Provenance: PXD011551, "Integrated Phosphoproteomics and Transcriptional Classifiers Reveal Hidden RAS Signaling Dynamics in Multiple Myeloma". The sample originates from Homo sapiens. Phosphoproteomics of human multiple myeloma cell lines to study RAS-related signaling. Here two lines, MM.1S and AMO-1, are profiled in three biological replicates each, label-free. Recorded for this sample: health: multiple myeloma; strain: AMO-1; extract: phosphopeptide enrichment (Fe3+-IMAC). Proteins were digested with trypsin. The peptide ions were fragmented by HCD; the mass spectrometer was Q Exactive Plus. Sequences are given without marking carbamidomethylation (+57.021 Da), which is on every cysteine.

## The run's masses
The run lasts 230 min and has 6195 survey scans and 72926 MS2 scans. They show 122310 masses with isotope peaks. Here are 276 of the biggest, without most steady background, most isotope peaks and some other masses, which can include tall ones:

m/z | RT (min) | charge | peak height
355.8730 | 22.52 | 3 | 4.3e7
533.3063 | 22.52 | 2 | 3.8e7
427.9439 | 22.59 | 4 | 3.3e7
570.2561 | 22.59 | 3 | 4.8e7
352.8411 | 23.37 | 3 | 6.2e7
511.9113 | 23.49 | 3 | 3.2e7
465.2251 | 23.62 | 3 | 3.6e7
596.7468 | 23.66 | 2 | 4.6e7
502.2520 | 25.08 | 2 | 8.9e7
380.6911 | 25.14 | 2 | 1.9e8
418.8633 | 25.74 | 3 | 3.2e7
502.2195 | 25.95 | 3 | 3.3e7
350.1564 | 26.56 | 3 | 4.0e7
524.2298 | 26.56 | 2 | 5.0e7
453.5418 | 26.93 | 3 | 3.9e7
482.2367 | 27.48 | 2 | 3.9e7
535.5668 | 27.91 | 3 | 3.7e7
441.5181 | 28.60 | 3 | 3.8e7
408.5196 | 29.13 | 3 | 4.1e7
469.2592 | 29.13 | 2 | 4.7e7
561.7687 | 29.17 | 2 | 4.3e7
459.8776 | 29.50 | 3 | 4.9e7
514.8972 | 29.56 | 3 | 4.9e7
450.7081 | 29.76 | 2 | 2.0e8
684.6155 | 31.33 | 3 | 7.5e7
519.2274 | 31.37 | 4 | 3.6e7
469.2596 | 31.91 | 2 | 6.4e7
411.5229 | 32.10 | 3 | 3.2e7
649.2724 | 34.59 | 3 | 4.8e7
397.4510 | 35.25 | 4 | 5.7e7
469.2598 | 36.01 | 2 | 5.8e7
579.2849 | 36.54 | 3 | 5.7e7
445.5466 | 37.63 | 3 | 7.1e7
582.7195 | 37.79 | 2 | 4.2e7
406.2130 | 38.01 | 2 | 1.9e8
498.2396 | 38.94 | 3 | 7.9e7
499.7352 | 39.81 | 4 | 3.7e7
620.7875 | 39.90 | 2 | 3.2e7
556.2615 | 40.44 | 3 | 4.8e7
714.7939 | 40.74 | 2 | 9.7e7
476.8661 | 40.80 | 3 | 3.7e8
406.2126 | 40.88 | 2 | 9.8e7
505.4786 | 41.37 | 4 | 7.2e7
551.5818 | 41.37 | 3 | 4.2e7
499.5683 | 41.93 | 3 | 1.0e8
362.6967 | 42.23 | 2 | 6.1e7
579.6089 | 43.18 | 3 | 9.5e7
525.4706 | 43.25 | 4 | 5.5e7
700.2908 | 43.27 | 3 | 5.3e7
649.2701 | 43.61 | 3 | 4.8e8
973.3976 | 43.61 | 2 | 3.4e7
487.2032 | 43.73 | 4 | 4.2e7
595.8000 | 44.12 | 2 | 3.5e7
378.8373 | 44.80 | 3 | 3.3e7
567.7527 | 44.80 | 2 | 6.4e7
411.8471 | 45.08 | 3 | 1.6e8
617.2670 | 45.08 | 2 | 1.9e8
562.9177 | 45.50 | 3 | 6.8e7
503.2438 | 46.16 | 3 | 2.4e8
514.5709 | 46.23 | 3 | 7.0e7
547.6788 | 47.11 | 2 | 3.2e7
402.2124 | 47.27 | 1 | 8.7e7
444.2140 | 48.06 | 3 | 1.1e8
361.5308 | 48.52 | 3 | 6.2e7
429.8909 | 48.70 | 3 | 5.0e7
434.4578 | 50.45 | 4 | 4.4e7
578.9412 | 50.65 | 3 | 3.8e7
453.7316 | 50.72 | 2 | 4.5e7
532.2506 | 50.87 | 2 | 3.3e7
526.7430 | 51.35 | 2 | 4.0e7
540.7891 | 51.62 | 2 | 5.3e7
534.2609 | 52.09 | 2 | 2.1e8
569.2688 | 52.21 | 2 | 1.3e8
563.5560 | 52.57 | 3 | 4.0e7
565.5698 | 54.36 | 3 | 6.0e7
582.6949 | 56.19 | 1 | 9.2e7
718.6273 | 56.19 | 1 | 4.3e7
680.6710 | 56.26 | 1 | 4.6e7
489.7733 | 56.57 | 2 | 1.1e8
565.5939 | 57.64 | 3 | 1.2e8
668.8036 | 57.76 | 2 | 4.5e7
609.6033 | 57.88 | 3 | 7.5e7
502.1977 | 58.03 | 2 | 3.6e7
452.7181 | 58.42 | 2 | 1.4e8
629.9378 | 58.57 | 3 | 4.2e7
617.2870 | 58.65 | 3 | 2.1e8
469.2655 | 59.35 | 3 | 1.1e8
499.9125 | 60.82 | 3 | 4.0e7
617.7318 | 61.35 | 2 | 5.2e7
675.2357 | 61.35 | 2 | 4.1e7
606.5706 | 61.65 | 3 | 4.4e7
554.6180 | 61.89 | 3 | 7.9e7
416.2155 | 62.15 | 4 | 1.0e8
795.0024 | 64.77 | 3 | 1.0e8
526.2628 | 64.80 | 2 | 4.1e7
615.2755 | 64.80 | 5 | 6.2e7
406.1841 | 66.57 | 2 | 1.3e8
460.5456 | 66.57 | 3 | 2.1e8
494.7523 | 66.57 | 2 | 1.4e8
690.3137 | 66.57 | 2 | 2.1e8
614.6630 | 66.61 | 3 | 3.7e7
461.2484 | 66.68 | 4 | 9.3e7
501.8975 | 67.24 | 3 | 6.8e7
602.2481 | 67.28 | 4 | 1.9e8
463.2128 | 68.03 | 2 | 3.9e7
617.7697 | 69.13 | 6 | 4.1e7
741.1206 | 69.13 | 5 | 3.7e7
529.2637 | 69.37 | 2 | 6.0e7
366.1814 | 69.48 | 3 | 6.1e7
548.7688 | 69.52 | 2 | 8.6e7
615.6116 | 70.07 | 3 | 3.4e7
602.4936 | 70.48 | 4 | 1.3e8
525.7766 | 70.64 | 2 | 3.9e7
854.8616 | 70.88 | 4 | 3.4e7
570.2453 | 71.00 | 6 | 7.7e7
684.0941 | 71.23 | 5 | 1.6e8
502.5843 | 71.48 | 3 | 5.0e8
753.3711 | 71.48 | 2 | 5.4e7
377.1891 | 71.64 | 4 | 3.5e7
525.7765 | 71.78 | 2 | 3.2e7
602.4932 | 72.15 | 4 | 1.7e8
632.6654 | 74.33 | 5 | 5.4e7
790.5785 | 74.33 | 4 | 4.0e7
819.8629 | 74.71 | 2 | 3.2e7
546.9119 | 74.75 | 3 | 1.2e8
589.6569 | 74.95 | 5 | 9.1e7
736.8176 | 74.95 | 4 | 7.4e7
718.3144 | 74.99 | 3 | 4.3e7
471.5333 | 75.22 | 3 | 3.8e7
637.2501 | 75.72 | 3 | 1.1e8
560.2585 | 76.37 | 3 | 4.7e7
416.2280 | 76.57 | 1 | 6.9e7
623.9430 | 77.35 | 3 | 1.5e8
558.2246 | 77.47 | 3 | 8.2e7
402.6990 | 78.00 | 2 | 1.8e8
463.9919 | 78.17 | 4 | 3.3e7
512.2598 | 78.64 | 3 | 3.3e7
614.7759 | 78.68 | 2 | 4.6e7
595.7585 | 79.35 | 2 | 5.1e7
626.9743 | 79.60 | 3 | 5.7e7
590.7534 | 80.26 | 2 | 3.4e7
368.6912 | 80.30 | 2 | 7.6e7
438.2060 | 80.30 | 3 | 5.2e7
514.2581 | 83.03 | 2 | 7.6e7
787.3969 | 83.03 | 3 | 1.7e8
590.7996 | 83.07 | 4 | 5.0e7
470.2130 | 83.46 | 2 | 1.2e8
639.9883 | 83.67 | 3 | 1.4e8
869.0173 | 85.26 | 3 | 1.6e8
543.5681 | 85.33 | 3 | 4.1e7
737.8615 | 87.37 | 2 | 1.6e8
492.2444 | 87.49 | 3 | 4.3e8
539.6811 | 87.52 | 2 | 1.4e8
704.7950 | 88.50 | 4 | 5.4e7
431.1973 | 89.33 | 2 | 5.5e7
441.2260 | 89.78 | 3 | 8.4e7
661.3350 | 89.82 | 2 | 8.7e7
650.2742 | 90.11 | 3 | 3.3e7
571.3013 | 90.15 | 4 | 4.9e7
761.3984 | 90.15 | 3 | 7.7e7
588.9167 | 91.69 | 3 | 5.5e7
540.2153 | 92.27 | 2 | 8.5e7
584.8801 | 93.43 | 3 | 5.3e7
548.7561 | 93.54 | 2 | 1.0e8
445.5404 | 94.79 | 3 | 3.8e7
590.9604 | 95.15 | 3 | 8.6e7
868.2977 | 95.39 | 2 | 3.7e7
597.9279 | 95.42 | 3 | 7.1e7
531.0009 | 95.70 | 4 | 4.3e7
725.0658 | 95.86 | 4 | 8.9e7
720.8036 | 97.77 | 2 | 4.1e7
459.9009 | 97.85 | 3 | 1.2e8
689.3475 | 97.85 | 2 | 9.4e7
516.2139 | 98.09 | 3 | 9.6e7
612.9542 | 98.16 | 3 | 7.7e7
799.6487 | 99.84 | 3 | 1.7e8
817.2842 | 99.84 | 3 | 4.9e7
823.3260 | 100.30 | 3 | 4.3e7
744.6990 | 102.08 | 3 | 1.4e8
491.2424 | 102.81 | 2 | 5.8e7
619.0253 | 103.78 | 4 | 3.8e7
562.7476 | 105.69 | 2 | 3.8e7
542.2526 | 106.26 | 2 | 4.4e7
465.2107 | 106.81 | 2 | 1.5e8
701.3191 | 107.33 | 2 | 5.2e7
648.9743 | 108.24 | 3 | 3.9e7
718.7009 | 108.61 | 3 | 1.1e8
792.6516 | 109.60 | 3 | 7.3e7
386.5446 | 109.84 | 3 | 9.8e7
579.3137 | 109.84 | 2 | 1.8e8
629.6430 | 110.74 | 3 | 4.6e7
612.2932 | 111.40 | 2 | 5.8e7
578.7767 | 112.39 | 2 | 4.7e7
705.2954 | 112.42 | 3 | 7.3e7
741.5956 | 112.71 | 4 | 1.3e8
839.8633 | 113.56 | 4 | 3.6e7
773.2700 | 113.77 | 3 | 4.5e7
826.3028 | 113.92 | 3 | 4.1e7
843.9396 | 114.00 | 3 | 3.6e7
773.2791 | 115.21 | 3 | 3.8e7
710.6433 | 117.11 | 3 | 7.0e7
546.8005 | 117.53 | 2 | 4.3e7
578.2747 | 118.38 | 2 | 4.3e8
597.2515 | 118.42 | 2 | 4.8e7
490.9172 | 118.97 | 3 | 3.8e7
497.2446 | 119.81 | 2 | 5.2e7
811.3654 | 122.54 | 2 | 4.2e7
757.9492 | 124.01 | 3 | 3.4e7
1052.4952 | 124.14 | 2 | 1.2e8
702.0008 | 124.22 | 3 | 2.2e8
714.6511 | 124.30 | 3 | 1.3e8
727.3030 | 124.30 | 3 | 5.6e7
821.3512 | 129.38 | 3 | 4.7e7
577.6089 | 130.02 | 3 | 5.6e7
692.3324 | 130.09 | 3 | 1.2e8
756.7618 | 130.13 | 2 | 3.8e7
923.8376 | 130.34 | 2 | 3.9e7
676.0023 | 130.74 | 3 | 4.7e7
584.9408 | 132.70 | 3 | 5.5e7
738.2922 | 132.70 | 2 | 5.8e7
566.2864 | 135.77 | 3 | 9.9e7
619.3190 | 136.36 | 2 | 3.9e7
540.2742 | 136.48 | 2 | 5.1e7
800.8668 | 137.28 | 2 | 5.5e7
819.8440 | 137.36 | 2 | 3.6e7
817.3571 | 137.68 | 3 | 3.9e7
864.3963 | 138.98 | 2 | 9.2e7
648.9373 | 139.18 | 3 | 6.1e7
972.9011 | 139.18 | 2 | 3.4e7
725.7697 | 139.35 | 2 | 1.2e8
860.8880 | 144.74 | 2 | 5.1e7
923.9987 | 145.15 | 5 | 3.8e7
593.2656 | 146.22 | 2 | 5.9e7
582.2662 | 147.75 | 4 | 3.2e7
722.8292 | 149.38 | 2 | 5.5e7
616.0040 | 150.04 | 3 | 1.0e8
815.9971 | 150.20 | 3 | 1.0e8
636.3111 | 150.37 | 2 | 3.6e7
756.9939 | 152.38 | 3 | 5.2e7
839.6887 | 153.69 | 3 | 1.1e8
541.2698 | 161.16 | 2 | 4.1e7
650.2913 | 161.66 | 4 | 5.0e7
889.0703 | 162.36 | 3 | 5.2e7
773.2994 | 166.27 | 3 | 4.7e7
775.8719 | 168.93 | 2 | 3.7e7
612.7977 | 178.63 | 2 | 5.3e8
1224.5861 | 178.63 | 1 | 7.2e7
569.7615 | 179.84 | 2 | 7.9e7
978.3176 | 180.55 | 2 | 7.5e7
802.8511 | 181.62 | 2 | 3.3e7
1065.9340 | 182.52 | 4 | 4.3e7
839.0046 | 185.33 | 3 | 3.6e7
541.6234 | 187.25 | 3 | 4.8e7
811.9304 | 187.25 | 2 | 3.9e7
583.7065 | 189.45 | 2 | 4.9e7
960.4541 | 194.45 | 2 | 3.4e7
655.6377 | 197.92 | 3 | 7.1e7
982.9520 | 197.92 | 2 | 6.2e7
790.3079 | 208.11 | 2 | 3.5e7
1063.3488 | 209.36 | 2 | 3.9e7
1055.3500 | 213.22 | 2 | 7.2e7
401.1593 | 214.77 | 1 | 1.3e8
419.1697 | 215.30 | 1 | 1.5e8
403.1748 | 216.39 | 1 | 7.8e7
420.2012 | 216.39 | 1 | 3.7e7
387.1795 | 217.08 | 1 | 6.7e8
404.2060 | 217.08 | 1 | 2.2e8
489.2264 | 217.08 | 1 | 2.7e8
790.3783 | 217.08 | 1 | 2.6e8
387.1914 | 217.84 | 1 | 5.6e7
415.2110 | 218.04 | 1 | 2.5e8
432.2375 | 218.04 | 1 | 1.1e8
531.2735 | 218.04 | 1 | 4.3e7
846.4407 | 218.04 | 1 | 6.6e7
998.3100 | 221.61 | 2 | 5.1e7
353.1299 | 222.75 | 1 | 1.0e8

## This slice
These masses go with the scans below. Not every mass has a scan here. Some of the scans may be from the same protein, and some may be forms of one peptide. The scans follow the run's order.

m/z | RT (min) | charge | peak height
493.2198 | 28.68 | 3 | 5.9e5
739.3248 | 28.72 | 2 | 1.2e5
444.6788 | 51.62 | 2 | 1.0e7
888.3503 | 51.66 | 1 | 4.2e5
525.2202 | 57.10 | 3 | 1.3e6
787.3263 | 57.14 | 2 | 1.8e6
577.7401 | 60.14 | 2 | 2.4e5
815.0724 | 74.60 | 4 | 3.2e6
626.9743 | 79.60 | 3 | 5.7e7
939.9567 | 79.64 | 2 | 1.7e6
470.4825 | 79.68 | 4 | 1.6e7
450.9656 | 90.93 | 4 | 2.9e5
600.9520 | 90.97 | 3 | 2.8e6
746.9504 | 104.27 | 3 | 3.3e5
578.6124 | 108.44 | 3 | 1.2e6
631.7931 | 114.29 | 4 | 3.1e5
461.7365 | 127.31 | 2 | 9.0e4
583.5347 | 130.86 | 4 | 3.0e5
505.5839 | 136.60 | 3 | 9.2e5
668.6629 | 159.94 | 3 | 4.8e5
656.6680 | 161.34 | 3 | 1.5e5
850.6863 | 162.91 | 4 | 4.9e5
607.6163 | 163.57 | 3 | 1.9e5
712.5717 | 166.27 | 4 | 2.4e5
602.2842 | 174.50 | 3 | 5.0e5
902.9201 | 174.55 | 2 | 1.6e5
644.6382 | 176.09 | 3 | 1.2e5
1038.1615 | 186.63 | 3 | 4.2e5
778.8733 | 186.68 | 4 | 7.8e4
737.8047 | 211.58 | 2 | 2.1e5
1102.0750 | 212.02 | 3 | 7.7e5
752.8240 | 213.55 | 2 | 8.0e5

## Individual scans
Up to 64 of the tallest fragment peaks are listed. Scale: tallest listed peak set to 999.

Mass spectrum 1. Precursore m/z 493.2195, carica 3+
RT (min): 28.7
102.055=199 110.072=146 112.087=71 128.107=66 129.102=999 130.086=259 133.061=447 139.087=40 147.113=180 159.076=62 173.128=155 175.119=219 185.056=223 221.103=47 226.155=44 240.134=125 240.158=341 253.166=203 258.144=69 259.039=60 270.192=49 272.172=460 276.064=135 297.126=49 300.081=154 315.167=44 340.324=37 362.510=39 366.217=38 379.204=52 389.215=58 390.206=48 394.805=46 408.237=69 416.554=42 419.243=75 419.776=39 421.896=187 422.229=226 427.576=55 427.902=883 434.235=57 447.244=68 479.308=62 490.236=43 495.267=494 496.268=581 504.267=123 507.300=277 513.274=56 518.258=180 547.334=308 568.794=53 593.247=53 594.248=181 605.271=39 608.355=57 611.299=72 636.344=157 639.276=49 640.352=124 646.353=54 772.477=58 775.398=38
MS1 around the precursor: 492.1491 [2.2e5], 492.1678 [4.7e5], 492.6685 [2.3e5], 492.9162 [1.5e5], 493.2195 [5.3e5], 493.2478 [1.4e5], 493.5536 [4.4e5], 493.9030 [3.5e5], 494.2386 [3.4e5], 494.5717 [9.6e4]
Rank 1: IRS[+79.9663]S[+79.9663]VEKENQK (prob. 0.90)
From: Peptidyl-prolyl cis-trans isomerase G (PPIG, Q13427)
Matched peaks: 102.055 -> E immonium, 112.087 -> R-NH3 immonium, 129.102 -> y1-H2O, 130.086 -> y1-NH3, 147.113 -> y1, 253.166 -> b2-NH3, 258.144 -> y2-NH3, 270.192 -> b2, 315.167 -> y5-NH3^2, 389.215 -> y3, 518.258 -> y4, 646.353 -> y5, 775.398 -> y6

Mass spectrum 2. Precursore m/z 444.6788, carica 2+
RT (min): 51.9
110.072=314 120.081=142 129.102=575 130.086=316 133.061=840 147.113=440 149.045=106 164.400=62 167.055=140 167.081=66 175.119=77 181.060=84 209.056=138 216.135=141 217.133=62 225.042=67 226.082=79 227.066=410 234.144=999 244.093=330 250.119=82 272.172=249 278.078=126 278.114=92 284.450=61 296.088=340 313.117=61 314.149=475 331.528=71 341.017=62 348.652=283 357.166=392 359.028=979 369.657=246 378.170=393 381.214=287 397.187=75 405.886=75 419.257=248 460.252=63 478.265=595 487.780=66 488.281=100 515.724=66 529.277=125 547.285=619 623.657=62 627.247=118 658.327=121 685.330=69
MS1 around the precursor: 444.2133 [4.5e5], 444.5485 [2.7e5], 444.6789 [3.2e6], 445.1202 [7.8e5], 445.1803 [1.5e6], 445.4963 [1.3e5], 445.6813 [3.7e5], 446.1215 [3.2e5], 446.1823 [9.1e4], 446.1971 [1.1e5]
Rank 1: DQS[+79.9663]PFSK (prob. 0.99)
From: Peptidyl-prolyl cis-trans isomerase G (PPIG, Q13427)
Matched peaks: 120.081 -> F immonium, 129.102 -> y1-H2O, 130.086 -> y1-NH3, 147.113 -> y1, 216.135 -> y2-H2O, 226.082 -> b2-H2O, 227.066 -> b2-NH3, 234.144 -> y2, 244.093 -> b2, 313.117 -> b3-H3PO4, 381.214 -> y3, 460.252 -> y4-H2O, 478.265 -> y4, 547.285 -> y5-H3PO4, 627.247 -> y5-H2O

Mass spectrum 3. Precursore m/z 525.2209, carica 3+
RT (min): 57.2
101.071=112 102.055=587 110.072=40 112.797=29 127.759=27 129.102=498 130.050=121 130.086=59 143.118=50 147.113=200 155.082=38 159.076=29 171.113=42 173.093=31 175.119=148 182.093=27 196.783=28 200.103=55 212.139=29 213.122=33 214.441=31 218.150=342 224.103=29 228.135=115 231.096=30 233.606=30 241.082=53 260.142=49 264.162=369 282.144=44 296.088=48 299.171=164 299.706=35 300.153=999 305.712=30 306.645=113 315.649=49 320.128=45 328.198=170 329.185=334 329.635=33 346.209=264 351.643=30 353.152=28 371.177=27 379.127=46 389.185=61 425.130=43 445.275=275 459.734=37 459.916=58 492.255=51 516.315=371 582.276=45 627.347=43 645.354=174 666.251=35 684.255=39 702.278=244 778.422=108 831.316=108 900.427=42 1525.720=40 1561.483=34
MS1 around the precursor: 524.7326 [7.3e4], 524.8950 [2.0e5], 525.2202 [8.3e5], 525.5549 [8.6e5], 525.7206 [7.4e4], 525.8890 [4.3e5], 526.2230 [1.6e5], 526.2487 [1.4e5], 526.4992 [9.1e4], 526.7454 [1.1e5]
Rank 1: KMEES[+79.9663]DEEAVQAK (prob. 0.99)
From: Lysine-specific demethylase 2A (KDM2A, Q9Y2K7)
Matched peaks: 101.071 -> Q immonium, 102.055 -> E immonium, 129.102 -> y1-H2O, 130.086 -> y1-NH3, 147.113 -> y1, 218.150 -> y2, 260.142 -> b2, 282.144 -> int. EAV-H2O, 299.171 -> int. AVQ, 300.153 -> int. EAV, 328.198 -> y3-H2O, 329.185 -> y3-NH3, 346.209 -> y3, 351.643 -> b6-H3PO4^2, 371.177 -> b3-H2O, 389.185 -> b3, 445.275 -> y4, 516.315 -> y5, 627.347 -> y6-H2O, 645.354 -> y6, 702.278 -> b6-H3PO4, 831.316 -> b7-H3PO4

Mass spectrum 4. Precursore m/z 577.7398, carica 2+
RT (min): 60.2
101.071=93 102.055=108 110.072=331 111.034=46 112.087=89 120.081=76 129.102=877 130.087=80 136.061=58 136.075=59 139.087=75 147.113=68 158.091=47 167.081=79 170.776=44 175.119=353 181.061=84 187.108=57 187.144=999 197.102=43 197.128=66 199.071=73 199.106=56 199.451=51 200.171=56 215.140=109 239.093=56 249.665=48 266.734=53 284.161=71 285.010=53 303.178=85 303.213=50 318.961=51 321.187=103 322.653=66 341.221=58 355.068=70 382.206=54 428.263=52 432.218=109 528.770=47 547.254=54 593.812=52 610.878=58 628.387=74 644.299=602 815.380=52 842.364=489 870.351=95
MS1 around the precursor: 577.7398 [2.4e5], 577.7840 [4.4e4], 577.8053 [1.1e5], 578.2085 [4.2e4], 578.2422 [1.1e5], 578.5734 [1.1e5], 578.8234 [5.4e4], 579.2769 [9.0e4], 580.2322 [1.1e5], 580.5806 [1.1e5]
Rank 1: TIS[+79.9663]EPDEQR (prob. 0.99)
From: Tight junction protein ZO-3 (TJP3, O95049)
Matched peaks: 101.071 -> Q immonium, 102.055 -> E immonium, 112.087 -> R-NH3 immonium, 158.091 -> y1-NH3, 175.119 -> y1, 187.144 -> a2, 197.128 -> b2-H2O, 215.140 -> b2, 284.161 -> b3-H3PO4, 303.178 -> y2, 322.653 -> y5^2, 432.218 -> y3, 547.254 -> y4, 644.299 -> y5, 842.364 -> y7-H3PO4

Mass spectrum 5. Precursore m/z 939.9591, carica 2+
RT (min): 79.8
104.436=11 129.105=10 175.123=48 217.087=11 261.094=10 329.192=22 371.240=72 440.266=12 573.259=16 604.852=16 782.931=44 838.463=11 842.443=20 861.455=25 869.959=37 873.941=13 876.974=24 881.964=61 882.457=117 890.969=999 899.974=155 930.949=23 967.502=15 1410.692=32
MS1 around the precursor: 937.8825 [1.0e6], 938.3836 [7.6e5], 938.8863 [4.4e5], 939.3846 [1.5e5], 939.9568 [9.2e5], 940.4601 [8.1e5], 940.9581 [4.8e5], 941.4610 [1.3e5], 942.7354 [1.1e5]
Rank 1: SELNEIKENQRS[+79.9663]PVR (prob. 0.90)
From: Peptidyl-prolyl cis-trans isomerase G (PPIG, Q13427)
Matched peaks: 371.240 -> y3, 440.266 -> y4-H3PO4, 573.259 -> b5, 604.852 -> y10-H3PO4^2, 782.931 -> y13-H3PO4^2, 838.463 -> y7-H3PO4, 890.969 -> prec-H3PO4^2, 930.949 -> prec-H2O^2, 967.502 -> y8-H3PO4, 1410.692 -> b12-H3PO4

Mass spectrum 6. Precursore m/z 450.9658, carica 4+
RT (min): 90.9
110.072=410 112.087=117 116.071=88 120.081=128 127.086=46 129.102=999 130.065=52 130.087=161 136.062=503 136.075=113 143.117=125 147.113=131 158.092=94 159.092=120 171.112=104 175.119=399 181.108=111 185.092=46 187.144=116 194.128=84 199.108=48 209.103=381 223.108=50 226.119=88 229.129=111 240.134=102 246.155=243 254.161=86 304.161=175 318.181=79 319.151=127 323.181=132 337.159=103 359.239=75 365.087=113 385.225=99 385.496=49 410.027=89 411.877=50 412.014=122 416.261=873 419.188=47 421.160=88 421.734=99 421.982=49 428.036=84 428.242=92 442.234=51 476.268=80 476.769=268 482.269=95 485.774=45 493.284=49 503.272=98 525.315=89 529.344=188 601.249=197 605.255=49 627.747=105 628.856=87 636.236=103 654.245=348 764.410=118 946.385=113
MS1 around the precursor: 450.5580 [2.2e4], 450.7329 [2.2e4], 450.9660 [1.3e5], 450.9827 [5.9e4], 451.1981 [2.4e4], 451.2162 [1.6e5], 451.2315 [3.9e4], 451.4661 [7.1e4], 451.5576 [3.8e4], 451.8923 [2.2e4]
Rank 1: HAQDSDPRS[+79.9663]PTLGIAR (prob. 0.90); alternatively HAQDSDPRSPT[+79.9663]LGIAR (prob. 0.10)
Localization is not certain.
From: Cell division cycle-associated protein 3 (CDCA3, Q99618)
Matched peaks, taking the likeliest candidate: 110.072 -> H immonium, 112.087 -> R-NH3 immonium, 158.092 -> y1-NH3, 175.119 -> y1, 181.108 -> a2, 209.103 -> b2, 229.129 -> y2-NH3, 246.155 -> y2, 319.151 -> b3-H2O, 337.159 -> b3, 359.239 -> y3, 416.261 -> y4, 421.160 -> int. PRS[+79.9663], 525.315 -> y10-H3PO4^2, 529.344 -> y5, 627.747 -> b11-H2O^2, 636.236 -> b6-H2O, 654.245 -> b6

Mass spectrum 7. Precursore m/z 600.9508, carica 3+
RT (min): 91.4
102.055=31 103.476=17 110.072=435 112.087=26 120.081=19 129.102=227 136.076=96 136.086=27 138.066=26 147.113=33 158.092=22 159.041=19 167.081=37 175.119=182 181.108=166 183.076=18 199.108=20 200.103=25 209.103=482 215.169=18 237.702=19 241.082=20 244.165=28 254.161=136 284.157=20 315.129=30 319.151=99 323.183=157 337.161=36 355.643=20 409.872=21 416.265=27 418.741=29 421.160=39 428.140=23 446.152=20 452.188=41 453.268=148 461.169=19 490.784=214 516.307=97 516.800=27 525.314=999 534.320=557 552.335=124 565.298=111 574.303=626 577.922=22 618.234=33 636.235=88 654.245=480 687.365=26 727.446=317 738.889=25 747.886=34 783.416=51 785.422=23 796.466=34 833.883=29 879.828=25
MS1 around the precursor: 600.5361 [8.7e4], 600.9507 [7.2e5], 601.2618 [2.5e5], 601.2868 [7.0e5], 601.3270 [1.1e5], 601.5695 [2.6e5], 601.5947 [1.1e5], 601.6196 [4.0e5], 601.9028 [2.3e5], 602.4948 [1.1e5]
The same neutral mass as scan 6, at another charge. Recurring here: scan 6's b2, b3, b6, y1 and y4.
Rank 1: HAQDSDPRS[+79.9663]PTLGIAR (prob. 0.98)
From: Cell division cycle-associated protein 3 (CDCA3, Q99618)
Matched peaks: 110.072 -> H immonium, 112.087 -> R-NH3 immonium, 158.092 -> y1-NH3, 175.119 -> y1, 181.108 -> a2, 199.108 -> int. PT, 200.103 -> int. AQ, 209.103 -> b2, 254.161 -> int. PR, 315.129 -> int. AQD, 319.151 -> b3-H2O, 337.161 -> b3, 416.265 -> y4, 421.160 -> int. PRS[+79.9663], 446.152 -> int. QDSD, 452.188 -> b4, 525.314 -> y10-H3PO4^2, 565.298 -> y10-H2O^2, 574.303 -> y10^2, 636.235 -> b6-H2O, 654.245 -> b6, 727.446 -> y7, 747.886 -> y14-H3PO4^2, 796.466 -> y8-H3PO4

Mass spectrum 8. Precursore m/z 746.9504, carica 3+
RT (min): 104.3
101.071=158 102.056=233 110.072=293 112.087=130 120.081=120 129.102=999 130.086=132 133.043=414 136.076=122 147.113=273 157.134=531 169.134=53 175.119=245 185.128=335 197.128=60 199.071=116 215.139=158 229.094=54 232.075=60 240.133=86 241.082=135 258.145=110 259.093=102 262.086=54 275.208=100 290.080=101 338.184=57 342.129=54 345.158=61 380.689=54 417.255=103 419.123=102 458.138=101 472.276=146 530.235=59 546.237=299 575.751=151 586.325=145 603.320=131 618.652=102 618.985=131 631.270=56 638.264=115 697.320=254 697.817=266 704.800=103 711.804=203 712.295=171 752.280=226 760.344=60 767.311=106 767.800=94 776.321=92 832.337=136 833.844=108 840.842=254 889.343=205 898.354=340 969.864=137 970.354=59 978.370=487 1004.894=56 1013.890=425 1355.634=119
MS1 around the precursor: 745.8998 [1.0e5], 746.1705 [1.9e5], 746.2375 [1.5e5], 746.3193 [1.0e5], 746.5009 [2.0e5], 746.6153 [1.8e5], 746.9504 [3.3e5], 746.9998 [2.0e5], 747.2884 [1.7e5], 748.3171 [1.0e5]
Rank 1: EEEEEEEEEDDSAEEGGAAR (prob. 0.35)
From: Lysine-specific demethylase 2A (KDM2A, Q9Y2K7), if the peptide is right
Matched peaks: 102.056 -> a1, 112.087 -> R-NH3 immonium, 175.119 -> y1, 241.082 -> b2-H2O, 259.093 -> b2, 345.158 -> y7^2, 380.689 -> y8^2, 760.344 -> y8

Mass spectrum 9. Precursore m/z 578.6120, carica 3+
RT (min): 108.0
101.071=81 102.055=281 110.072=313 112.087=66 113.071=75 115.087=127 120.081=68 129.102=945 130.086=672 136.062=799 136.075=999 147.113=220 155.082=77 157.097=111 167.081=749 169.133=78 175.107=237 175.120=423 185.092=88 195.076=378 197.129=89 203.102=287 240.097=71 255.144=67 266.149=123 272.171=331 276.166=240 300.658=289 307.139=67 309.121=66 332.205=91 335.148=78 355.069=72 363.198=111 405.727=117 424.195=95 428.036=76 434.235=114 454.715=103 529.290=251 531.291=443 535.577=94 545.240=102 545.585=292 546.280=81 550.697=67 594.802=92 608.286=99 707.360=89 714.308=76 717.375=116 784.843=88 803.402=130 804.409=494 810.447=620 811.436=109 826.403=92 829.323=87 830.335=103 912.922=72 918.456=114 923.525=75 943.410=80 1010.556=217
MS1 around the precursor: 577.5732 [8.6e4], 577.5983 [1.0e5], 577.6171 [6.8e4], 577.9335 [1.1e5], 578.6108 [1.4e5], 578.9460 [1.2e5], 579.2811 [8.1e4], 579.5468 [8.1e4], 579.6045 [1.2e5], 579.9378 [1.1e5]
Rank 1: TTSQAHSLPLS[+79.9663]PASTR (prob. 0.99)
From: Nuclear factor NF-kappa-B p105 subunit (NFKB1, P19838)
Matched peaks: 101.071 -> Q immonium, 110.072 -> H immonium, 112.087 -> R-NH3 immonium, 175.107 -> a2, 175.120 -> y1, 185.092 -> b2-H2O, 203.102 -> b2, 266.149 -> y5^2, 276.166 -> y2, 300.658 -> y6-H3PO4^2, 363.198 -> y3, 405.727 -> y8-H3PO4^2, 424.195 -> int. SQAH, 434.235 -> y4, 454.715 -> y8^2, 531.291 -> y5, 717.375 -> y14-H3PO4^2, 810.447 -> y8-H3PO4, 826.403 -> b8, 923.525 -> y9-H3PO4, 1010.556 -> y10-H3PO4

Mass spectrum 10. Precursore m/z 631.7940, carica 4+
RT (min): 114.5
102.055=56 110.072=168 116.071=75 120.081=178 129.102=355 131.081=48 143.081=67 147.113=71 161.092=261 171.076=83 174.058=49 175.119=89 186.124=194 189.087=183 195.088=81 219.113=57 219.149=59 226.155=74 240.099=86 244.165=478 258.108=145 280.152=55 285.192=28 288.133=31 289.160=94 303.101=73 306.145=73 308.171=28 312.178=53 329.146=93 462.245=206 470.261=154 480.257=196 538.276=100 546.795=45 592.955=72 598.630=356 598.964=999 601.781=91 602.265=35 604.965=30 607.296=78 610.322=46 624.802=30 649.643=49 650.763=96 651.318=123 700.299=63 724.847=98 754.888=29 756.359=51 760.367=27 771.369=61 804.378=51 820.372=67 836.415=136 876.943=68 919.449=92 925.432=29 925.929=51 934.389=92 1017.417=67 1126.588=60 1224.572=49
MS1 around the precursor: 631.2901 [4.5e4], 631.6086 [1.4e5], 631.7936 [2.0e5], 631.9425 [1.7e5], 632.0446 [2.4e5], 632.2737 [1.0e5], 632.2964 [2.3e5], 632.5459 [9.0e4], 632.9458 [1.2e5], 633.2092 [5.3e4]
Rank 1: HGLATPPLSSTLRS[+79.9663]PSHS[+79.9663]PEHR (prob. 0.25); alternatively HGLATPPLS[+79.9663]STLRSPSHS[+79.9663]PEHR (prob. 0.25); alternatively HGLATPPLSS[+79.9663]TLRSPSHS[+79.9663]PEHR (prob. 0.15); alternatively HGLATPPLSSTLRSPS[+79.9663]HS[+79.9663]PEHR (prob. 0.10)
Localization is not certain.
From: Centrosomal protein of 135 kDa (CEP135, Q66GS9), if the peptide is right
Matched peaks, taking the likeliest candidate: 102.055 -> E immonium, 110.072 -> H immonium, 175.119 -> y1, 195.088 -> b2, 280.152 -> b6-H2O^2, 289.160 -> b6^2, 308.171 -> b3, 312.178 -> y2, 462.245 -> b5-H2O, 480.257 -> b5, 538.276 -> y4, 607.296 -> b17^3, 820.372 -> y14-H3PO4^2, 925.432 -> y16-H3PO4^2, 925.929 -> y16-H3PO4^2 13C

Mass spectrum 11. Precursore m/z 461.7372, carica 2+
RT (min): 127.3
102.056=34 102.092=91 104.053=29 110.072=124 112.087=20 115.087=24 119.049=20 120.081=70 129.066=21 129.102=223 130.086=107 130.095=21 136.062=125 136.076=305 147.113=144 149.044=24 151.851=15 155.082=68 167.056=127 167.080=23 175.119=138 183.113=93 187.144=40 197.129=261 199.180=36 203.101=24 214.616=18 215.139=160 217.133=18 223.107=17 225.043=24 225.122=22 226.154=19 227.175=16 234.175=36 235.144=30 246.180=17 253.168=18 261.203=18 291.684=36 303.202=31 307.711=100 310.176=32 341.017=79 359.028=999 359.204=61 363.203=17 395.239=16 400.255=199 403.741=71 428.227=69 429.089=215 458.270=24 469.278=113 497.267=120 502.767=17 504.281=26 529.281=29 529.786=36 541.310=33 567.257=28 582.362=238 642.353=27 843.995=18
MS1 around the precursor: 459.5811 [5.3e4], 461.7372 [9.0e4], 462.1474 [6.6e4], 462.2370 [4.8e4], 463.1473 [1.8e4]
Rank 1: ELLS[+79.9663]PGVK (prob. 0.99)
From: Ubiquitin carboxyl-terminal hydrolase 10 (USP10, Q14694)
Matched peaks: 102.056 -> a1, 129.102 -> y1-H2O, 130.086 -> y1-NH3, 147.113 -> y1, 215.139 -> a2, 225.122 -> b2-H2O, 235.144 -> y5-H3PO4^2, 246.180 -> y2, 291.684 -> y6-H3PO4^2, 303.202 -> y3, 400.255 -> y4, 469.278 -> y5-H3PO4, 567.257 -> y5, 582.362 -> y6-H3PO4

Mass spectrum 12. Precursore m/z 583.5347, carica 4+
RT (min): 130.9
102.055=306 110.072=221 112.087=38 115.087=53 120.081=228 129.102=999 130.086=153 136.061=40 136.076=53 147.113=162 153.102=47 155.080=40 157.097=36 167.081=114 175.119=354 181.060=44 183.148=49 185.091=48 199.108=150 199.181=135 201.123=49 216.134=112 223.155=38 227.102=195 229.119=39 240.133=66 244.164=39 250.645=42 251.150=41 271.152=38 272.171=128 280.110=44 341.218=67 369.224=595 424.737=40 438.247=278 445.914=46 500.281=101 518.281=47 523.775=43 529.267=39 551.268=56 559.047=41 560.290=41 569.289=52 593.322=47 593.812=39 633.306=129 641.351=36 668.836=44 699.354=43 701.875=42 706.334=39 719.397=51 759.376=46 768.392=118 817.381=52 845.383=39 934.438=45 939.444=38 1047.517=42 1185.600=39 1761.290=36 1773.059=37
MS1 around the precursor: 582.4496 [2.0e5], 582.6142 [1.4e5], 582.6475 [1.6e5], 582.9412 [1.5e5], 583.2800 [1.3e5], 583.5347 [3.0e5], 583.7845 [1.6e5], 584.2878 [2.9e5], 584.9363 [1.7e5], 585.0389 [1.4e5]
Rank 1: KPEMFETAIKESTSSKS[+79.9663]PPR with an M+1 precursor (prob. 0.85)
From: General transcription factor II-I (GTF2I, P78347)
Matched peaks: 102.055 -> E immonium, 112.087 -> R-NH3 immonium, 120.081 -> F immonium, 175.119 -> y1, 272.171 -> y2, 369.224 -> y3, 438.247 -> y4-H3PO4, 529.267 -> y10-H3PO4^2, 593.322 -> y11-H3PO4^2, 633.306 -> b5, 845.383 -> b7-H2O, 934.438 -> b8, 939.444 -> y8, 1047.517 -> b9

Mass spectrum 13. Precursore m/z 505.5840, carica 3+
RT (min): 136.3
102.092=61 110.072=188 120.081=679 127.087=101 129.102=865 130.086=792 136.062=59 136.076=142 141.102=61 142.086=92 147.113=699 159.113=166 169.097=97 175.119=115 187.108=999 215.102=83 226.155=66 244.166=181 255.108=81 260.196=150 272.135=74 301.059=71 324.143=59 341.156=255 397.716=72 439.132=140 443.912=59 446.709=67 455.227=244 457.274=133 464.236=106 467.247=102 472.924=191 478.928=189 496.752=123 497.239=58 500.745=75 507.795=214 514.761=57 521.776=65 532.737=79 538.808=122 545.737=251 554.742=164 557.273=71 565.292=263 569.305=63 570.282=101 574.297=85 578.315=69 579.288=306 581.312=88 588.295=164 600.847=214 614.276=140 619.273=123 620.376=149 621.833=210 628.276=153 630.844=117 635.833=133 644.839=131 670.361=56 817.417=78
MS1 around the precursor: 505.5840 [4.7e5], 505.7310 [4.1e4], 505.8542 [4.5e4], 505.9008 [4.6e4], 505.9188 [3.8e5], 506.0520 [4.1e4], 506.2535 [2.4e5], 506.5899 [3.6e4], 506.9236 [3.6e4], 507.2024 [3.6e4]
Rank 1: DRS[+79.9663]PSRLDTFLK (prob. 0.99)
From: Centrosomal protein of 135 kDa (CEP135, Q66GS9)
Matched peaks: 120.081 -> F immonium, 129.102 -> y1-H2O, 130.086 -> y1-NH3, 147.113 -> y1, 255.108 -> b2-NH3, 260.196 -> y2, 272.135 -> b2, 341.156 -> b3-H3PO4, 397.716 -> b7-H3PO4^2, 439.132 -> b3, 446.709 -> b7^2, 455.227 -> b8-H3PO4^2, 472.924 -> prec-H3PO4^3, 538.808 -> y9^2, 545.737 -> b9-H2O^2, 554.742 -> b9^2, 569.305 -> int. PSRLD, 579.288 -> b10-H3PO4^2, 619.273 -> b10-H2O^2, 628.276 -> b10^2, 635.833 -> b11-H3PO4^2

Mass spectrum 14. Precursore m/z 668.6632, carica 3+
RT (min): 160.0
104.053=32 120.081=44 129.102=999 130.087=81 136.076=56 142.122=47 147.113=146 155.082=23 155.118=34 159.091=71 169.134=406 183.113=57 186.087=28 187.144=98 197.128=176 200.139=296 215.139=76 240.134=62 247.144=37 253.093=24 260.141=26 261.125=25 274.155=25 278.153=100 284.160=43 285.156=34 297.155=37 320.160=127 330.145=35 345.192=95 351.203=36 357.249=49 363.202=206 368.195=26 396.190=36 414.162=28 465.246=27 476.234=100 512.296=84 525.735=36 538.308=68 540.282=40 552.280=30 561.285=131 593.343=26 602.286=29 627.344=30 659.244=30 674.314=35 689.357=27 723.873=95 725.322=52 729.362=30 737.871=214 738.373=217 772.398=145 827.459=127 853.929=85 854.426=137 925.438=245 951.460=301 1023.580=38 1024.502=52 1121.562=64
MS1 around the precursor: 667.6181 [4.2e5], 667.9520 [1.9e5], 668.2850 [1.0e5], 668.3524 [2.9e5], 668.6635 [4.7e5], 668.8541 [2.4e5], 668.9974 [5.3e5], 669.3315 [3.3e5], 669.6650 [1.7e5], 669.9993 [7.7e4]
Rank 1: AKYPS[+79.9663]LGQKPGGSDFLMK (prob. 0.99)
From: Alpha-endosulfine (ENSA, O43768)
Matched peaks: 104.053 -> M immonium, 120.081 -> F immonium, 129.102 -> y1-H2O, 130.087 -> y1-NH3, 136.076 -> Y immonium, 147.113 -> y1, 183.113 -> b2-NH3, 200.139 -> b2, 260.141 -> y2-H2O, 261.125 -> y2-NH3, 278.153 -> y2, 345.192 -> b3-H2O, 363.202 -> b3, 414.162 -> int. PGGSD, 476.234 -> y9^2, 538.308 -> y4, 540.282 -> y10^2, 602.286 -> y16^3, 689.357 -> y13^2, 723.873 -> y14-H3PO4^2, 725.322 -> b14-NH3^2, 772.398 -> y15-H3PO4^2, 853.929 -> y16-H3PO4^2, 854.426 -> y16-H3PO4^2 13C, 951.460 -> y9

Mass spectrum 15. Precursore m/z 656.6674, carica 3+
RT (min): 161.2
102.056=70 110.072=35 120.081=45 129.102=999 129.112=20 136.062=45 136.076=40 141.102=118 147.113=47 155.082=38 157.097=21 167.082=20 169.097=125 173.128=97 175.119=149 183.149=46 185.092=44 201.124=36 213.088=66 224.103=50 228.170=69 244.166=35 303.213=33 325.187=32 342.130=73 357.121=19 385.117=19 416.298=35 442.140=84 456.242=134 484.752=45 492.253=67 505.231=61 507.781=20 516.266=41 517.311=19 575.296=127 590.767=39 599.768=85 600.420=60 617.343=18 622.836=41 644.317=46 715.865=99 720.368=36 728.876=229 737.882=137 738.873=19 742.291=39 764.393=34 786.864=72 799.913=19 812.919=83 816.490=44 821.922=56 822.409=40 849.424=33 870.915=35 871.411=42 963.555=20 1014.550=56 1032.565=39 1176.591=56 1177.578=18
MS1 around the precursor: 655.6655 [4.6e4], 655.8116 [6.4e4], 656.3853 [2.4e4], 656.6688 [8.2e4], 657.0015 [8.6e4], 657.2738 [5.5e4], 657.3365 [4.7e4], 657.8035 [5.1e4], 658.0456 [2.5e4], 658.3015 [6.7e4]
Rank 1: VKPAPDETS[+79.9663]FSEALLKR (prob. 0.75); alternatively VKPAPDET[+79.9663]SFSEALLKR (prob. 0.20)
Localization is not certain.
From: Interleukin enhancer-binding factor 2 (ILF2, Q12905)
Matched peaks, taking the likeliest candidate: 102.056 -> E immonium, 120.081 -> F immonium, 129.112 -> R immonium, 175.119 -> y1, 228.170 -> b2, 303.213 -> y2, 416.298 -> y3, 600.420 -> y5, 737.882 -> y13-H3PO4^2, 786.864 -> y13^2, 816.490 -> y7, 821.922 -> y15-H3PO4^2, 870.915 -> y15^2, 871.411 -> y15^2 13C, 963.555 -> y8, 1032.565 -> y9-H3PO4

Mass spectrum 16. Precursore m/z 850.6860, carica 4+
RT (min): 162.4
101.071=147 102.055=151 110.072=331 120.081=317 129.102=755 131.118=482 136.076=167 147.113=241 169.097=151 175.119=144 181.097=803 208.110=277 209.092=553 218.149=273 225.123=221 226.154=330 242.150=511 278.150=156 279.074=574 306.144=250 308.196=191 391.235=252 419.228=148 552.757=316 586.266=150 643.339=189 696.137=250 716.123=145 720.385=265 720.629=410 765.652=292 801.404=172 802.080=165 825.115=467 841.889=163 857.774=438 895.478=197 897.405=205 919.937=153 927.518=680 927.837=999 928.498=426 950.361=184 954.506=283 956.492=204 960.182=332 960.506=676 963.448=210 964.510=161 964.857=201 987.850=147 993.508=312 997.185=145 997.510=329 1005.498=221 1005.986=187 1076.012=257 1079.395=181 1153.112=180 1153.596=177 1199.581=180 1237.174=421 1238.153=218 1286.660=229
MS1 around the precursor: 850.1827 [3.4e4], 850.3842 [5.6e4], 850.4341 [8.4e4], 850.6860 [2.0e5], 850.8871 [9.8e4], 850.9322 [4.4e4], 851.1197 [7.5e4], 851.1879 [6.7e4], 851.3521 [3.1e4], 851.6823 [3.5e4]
Rank 1: none found

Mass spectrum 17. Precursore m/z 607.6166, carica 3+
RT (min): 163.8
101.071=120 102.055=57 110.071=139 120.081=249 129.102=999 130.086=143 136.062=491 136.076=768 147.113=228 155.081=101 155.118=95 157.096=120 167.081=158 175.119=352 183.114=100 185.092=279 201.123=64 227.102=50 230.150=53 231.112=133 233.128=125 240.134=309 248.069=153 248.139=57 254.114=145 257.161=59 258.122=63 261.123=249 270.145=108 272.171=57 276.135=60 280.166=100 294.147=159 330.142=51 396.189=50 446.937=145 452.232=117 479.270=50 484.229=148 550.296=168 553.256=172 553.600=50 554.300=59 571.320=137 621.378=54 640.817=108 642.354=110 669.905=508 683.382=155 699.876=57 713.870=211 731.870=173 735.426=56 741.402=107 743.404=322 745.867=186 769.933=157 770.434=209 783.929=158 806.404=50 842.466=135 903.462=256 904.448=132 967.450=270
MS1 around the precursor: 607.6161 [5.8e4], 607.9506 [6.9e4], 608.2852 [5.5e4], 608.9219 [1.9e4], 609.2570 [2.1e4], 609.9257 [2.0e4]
Rank 1: YPS[+79.9663]LGQKPGGSDFLM[+15.9949]K (prob. 0.90)
From: Alpha-endosulfine (ENSA, O43768)
Matched peaks: 101.071 -> Q immonium, 120.081 -> F immonium, 129.102 -> y1-H2O, 130.086 -> y1-NH3, 136.076 -> Y immonium, 147.113 -> y1, 230.150 -> y2-CH4SO, 233.128 -> a2, 261.123 -> b2, 276.135 -> y2-H2O, 294.147 -> y2, 330.142 -> b3-H3PO4, 452.232 -> y9-CH4SO^2, 484.229 -> y9^2, 553.256 -> y15^3, 554.300 -> y4, 640.817 -> y12^2, 731.870 -> y14-H3PO4^2, 806.404 -> y8-CH4SO, 967.450 -> y9

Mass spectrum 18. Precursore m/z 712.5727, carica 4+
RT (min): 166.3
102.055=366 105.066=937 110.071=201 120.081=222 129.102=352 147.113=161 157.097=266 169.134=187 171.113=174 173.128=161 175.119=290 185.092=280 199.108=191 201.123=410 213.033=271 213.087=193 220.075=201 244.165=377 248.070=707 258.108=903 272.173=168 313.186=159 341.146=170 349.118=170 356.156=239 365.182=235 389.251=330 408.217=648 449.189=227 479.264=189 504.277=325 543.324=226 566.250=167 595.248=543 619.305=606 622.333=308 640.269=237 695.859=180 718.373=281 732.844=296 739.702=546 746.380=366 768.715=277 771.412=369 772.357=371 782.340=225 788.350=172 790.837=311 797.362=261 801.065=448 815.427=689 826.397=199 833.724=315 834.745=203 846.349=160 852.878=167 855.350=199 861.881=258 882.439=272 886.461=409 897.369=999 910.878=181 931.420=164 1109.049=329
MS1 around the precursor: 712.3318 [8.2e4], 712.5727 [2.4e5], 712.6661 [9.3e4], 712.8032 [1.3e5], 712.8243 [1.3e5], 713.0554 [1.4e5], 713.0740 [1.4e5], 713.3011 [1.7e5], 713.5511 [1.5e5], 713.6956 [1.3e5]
Rank 1: SCTPSPDQISHRAS[+79.9663]LEDAPVDDLTR (prob. 0.60); alternatively SCTPSPDQIS[+79.9663]HRASLEDAPVDDLTR (prob. 0.30)
Localization is not certain.
From: Zinc finger CCCH-type antiviral protein 1 (ZC3HAV1, Q7Z2W4)
Matched peaks, taking the likeliest candidate: 102.055 -> E immonium, 110.071 -> H immonium, 175.119 -> y1, 220.075 -> a2, 248.070 -> b2, 341.146 -> int. PDQ, 349.118 -> b3, 389.251 -> y3, 408.217 -> y7^2, 504.277 -> y4, 619.305 -> y5, 718.373 -> y6, 772.357 -> y20^3, 815.427 -> y7, 833.724 -> y22^3, 882.439 -> y16-H3PO4^2, 886.461 -> y8, 931.420 -> y16^2, 1109.049 -> y20-H3PO4^2

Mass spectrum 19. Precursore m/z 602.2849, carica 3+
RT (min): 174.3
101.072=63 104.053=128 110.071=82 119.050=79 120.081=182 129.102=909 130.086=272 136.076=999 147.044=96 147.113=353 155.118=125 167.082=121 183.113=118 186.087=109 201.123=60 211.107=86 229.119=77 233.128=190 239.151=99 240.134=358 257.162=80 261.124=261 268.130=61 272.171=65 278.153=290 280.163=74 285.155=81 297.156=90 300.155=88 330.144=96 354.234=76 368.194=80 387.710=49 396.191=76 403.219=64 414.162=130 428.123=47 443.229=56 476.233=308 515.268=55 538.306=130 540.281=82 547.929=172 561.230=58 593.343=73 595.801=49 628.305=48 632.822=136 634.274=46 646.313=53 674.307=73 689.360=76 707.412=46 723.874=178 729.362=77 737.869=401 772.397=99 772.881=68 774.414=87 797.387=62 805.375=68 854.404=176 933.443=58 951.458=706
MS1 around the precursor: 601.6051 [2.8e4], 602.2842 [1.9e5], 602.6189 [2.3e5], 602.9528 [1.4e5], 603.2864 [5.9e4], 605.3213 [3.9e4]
Compared with scan 17, this peptide measures about 16.00 Da lighter. Recurring here: that scan's b2 and y1. Moved by the same mass, divided by the ion's charge: that scan's y2 to 278.153, y4 to 538.306, y9 to 951.458, y9^2 to 476.233, y12^2 to 632.822.
Rank 1: YPS[+79.9663]LGQKPGGSDFLMK (prob. 0.99)
From: Alpha-endosulfine (ENSA, O43768)
Matched peaks: 101.072 -> Q immonium, 104.053 -> M immonium, 120.081 -> F immonium, 129.102 -> y1-H2O, 130.086 -> y1-NH3, 136.076 -> Y immonium, 147.113 -> y1, 186.087 -> int. GQ, 233.128 -> a2, 257.162 -> int. QK, 261.124 -> b2, 278.153 -> y2, 330.144 -> b3-H3PO4, 414.162 -> int. PGGSD, 428.123 -> b3, 443.229 -> b4-H3PO4, 476.233 -> y9^2, 538.306 -> y4, 540.281 -> y10^2, 547.929 -> y15^3, 561.230 -> int. PGGSDF, 595.801 -> y11-NH3^2, 628.305 -> b6-H3PO4, 632.822 -> y12^2, 634.274 -> b12^2, 689.360 -> y13^2, 723.874 -> y14-H3PO4^2, 772.397 -> y15-H3PO4^2, 797.387 -> y7, 854.404 -> y8, 933.443 -> y9-H2O, 951.458 -> y9

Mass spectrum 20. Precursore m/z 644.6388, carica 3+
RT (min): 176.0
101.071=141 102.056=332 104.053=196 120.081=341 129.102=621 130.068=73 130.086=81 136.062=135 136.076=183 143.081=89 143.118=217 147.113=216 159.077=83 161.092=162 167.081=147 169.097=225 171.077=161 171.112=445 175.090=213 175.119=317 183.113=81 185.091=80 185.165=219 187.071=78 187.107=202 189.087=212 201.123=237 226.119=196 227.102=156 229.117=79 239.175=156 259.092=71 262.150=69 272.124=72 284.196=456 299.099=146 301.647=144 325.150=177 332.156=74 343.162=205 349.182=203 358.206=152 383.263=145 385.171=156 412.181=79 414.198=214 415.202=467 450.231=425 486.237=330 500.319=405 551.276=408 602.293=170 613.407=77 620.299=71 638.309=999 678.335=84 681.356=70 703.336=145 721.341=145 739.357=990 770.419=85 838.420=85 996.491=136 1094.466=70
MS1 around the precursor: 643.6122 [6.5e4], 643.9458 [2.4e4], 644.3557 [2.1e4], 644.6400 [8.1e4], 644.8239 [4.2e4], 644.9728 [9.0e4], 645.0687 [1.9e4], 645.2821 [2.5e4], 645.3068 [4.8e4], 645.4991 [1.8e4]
Rank 1: VALVNDSLS[+79.9663]DVTSTTSSR (prob. 0.50); alternatively VALVNDS[+79.9663]LSDVTSTTSSR (prob. 0.45)
Localization is not certain.
From: Zinc finger CCCH-type antiviral protein 1 (ZC3HAV1, Q7Z2W4)
Matched peaks, taking the likeliest candidate: 143.118 -> a2, 171.112 -> b2, 175.119 -> y1, 262.150 -> y2, 284.196 -> b3, 332.156 -> y3-NH3, 349.182 -> y3, 383.263 -> b4, 450.231 -> y4, 551.276 -> y5, 620.299 -> y6-H2O, 638.309 -> y6, 681.356 -> b7-H2O, 721.341 -> y7-H2O, 739.357 -> y7, 838.420 -> y8, 996.491 -> b10-H3PO4, 1094.466 -> b10

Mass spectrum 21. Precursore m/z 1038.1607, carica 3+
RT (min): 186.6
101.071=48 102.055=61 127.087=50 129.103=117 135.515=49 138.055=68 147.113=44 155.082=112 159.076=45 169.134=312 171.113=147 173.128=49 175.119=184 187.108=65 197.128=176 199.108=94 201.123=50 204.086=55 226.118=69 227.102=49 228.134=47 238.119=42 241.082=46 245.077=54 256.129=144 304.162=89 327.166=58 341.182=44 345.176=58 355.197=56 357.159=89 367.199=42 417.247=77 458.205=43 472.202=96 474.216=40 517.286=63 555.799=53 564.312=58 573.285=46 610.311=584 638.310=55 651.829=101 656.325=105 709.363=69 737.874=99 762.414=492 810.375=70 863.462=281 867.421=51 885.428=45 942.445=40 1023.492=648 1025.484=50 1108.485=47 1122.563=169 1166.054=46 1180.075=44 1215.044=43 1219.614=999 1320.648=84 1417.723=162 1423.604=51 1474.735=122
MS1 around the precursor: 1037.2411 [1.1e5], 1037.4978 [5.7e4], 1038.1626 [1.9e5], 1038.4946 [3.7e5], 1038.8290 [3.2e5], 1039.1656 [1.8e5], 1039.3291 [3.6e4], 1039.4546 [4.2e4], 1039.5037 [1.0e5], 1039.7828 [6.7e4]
Rank 1: VSGTLDT[+79.9663]PEKTVDSQGPTPVCTPTFLER (prob. 0.90)
From: MKI67 FHA domain-interacting nucleolar phosphoprotein (NIFK, Q9BYG3)
Matched peaks: 101.071 -> Q immonium, 102.055 -> E immonium, 127.087 -> int. GP-CO, 155.082 -> int. GP, 159.076 -> int. GT, 169.134 -> int. PV-CO, 171.113 -> int. PT-CO, 173.128 -> int. TV-CO, 175.119 -> y1, 187.108 -> b2, 197.128 -> int. PV, 199.108 -> int. PT, 201.123 -> int. TV, 226.118 -> b3-H2O, 227.102 -> int. PE, 238.119 -> int. GPT-H2O, 256.129 -> int. GPT, 304.162 -> y2, 327.166 -> b4-H2O, 345.176 -> b4, 355.197 -> int. PEK, 357.159 -> int. PVC, 417.247 -> y3, 458.205 -> int. TPVC, 564.312 -> y4, 573.285 -> b6, 610.311 -> y10^2, 651.829 -> y11-H2O^2, 656.325 -> b7-H3PO4, 709.363 -> y12^2, 737.874 -> y13^2, 762.414 -> y6, 863.462 -> y7, 1023.492 -> y8, 1108.485 -> b10, 1122.563 -> y9, 1180.075 -> y21^2, 1219.614 -> y10, 1320.648 -> y11, 1417.723 -> y12, 1474.735 -> y13

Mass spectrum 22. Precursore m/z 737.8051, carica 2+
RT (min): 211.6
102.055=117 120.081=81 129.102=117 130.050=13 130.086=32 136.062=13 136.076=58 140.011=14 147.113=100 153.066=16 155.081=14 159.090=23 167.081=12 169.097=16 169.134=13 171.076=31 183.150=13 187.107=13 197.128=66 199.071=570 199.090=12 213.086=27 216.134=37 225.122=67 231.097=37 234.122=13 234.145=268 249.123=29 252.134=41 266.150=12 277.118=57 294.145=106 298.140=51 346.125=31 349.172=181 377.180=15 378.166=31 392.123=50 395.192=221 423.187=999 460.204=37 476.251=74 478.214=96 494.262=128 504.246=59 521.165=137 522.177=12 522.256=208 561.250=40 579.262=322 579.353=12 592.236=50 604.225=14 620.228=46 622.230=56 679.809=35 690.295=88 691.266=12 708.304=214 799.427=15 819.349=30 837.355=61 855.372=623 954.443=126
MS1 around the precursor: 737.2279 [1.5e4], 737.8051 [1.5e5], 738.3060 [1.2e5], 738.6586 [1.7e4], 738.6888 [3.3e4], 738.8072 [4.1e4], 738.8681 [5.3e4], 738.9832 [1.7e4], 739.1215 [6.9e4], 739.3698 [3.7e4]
Rank 1: [-17.0265]-QLS[+79.9663]EVFETEDSK (prob. 0.99)
From: Cell division cycle-associated protein 3 (CDCA3, Q99618)
Matched peaks: 102.055 -> E immonium, 120.081 -> F immonium, 129.102 -> y1-H2O, 130.086 -> y1-NH3, 147.113 -> y1, 197.128 -> a2, 213.086 -> int. ET-H2O, 216.134 -> y2-H2O, 225.122 -> b2, 231.097 -> int. ET, 234.145 -> y2, 249.123 -> int. FE-CO, 277.118 -> int. FE, 294.145 -> b3-H3PO4, 346.125 -> int. TED, 349.172 -> y3, 378.166 -> int. FET, 392.123 -> b3, 423.187 -> b4-H3PO4, 460.204 -> y4-H2O, 478.214 -> y4, 521.165 -> b4, 522.256 -> b5-H3PO4, 561.250 -> y5-H2O, 579.262 -> y5, 592.236 -> a5, 620.228 -> b5, 690.295 -> y6-H2O, 708.304 -> y6, 837.355 -> y7-H2O, 855.372 -> y7, 954.443 -> y8

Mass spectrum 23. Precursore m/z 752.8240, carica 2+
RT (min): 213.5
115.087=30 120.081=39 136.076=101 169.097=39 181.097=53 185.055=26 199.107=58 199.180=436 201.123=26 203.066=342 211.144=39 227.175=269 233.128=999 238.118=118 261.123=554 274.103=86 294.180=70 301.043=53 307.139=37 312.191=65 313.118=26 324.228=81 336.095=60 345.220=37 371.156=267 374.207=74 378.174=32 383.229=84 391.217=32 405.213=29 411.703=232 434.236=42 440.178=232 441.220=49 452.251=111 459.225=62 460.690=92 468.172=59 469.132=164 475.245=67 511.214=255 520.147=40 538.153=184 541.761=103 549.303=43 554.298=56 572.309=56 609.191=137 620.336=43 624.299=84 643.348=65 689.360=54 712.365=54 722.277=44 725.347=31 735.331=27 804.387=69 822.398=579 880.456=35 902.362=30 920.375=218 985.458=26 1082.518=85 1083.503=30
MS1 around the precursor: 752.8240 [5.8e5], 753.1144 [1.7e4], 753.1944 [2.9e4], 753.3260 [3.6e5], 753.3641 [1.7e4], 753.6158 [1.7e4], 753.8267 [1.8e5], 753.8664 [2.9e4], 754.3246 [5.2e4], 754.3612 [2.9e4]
Rank 1: LLPYPTLAS[+79.9663]PAS[+79.9663]D (prob. 0.98)
From: TCF3 fusion partner (TFPT, P0C1Z6)
Matched peaks: 136.076 -> Y immonium, 199.180 -> a2, 203.066 -> y2-H3PO4, 227.175 -> b2, 274.103 -> y3-H3PO4, 294.180 -> int. PTL-H2O, 301.043 -> y2, 312.191 -> int. PTL, 324.228 -> b3, 336.095 -> int. AS[+79.9663]P, 371.156 -> y4-H3PO4, 374.207 -> int. LPY, 383.229 -> int. PTLA, 459.225 -> int. PYPT, 469.132 -> y4, 538.153 -> y5-H3PO4, 572.309 -> int. PYPTL, 609.191 -> y6-H3PO4, 643.348 -> int. PYPTLA, 722.277 -> y7-H3PO4, 920.375 -> y9-H3PO4

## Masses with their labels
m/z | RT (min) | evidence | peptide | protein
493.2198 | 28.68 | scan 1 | IRS[+79.9663]S[+79.9663]VEKENQK | PPIG
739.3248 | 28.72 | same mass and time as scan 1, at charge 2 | IRS[+79.9663]S[+79.9663]VEKENQK | PPIG
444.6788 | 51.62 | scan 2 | DQS[+79.9663]PFSK | PPIG
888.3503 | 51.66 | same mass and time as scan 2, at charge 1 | DQS[+79.9663]PFSK | PPIG
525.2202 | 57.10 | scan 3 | KMEES[+79.9663]DEEAVQAK | KDM2A
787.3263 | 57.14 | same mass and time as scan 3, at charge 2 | KMEES[+79.9663]DEEAVQAK | KDM2A
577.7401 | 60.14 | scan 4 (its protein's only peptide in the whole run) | TIS[+79.9663]EPDEQR | TJP3 (rests on one peptide)
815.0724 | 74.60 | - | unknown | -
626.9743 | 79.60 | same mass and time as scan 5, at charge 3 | SELNEIKENQRS[+79.9663]PVR | PPIG
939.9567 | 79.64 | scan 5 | SELNEIKENQRS[+79.9663]PVR | PPIG
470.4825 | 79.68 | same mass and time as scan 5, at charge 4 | SELNEIKENQRS[+79.9663]PVR | PPIG
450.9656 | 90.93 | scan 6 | HAQDSDPRS[+79.9663]PTLGIAR (site uncertain) | CDCA3
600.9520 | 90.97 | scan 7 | HAQDSDPRS[+79.9663]PTLGIAR | CDCA3
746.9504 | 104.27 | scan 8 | EEEEEEEEEDDSAEEGGAAR (only a guess) | KDM2A, if the peptide is right
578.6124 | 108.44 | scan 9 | TTSQAHSLPLS[+79.9663]PASTR | NFKB1
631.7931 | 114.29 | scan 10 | HGLATPPLSSTLRS[+79.9663]PSHS[+79.9663]PEHR (only a guess) | CEP135, if the peptide is right
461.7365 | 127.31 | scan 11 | ELLS[+79.9663]PGVK | USP10
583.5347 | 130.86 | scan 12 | KPEMFETAIKESTSSKS[+79.9663]PPR with an M+1 precursor | GTF2I
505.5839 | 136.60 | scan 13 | DRS[+79.9663]PSRLDTFLK | CEP135
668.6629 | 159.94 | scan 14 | AKYPS[+79.9663]LGQKPGGSDFLMK | ENSA
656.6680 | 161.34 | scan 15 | VKPAPDETS[+79.9663]FSEALLKR (site uncertain) | ILF2
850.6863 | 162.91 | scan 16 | unknown | -
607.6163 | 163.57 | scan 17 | YPS[+79.9663]LGQKPGGSDFLM[+15.9949]K | ENSA
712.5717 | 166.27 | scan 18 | SCTPSPDQISHRAS[+79.9663]LEDAPVDDLTR (site uncertain) | ZC3HAV1
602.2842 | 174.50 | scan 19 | YPS[+79.9663]LGQKPGGSDFLMK | ENSA
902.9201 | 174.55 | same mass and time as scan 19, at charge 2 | YPS[+79.9663]LGQKPGGSDFLMK | ENSA
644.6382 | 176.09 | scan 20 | VALVNDSLS[+79.9663]DVTSTTSSR (site uncertain) | ZC3HAV1
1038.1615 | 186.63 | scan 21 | VSGTLDT[+79.9663]PEKTVDSQGPTPVCTPTFLER | NIFK
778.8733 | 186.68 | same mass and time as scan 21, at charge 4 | VSGTLDT[+79.9663]PEKTVDSQGPTPVCTPTFLER | NIFK
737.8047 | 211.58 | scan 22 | [-17.0265]-QLS[+79.9663]EVFETEDSK | CDCA3
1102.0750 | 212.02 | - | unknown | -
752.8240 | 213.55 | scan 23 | LLPYPTLAS[+79.9663]PAS[+79.9663]D | TFPT

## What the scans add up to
- Scans 1, 2 and 5: 3 peptides of Peptidyl-prolyl cis-trans isomerase G (PPIG, Q13427). These scans cover residues 386-400, 685-691 and 714-724 of its 754 residues.
- Scans 6, 7 and 22: 2 peptides of Cell division cycle-associated protein 3 (CDCA3, Q99618). These scans cover residues 60-75 and 92-103 of its 268 residues.
- Scans 14, 17 and 19: 2 peptides of Alpha-endosulfine (ENSA, O43768). These scans cover residues 39-56 of its 121 residues.
- Scans 18 and 20: 2 peptides of Zinc finger CCCH-type antiviral protein 1 (ZC3HAV1, Q7Z2W4). These scans cover residues 271-295 and 486-503 of its 902 residues.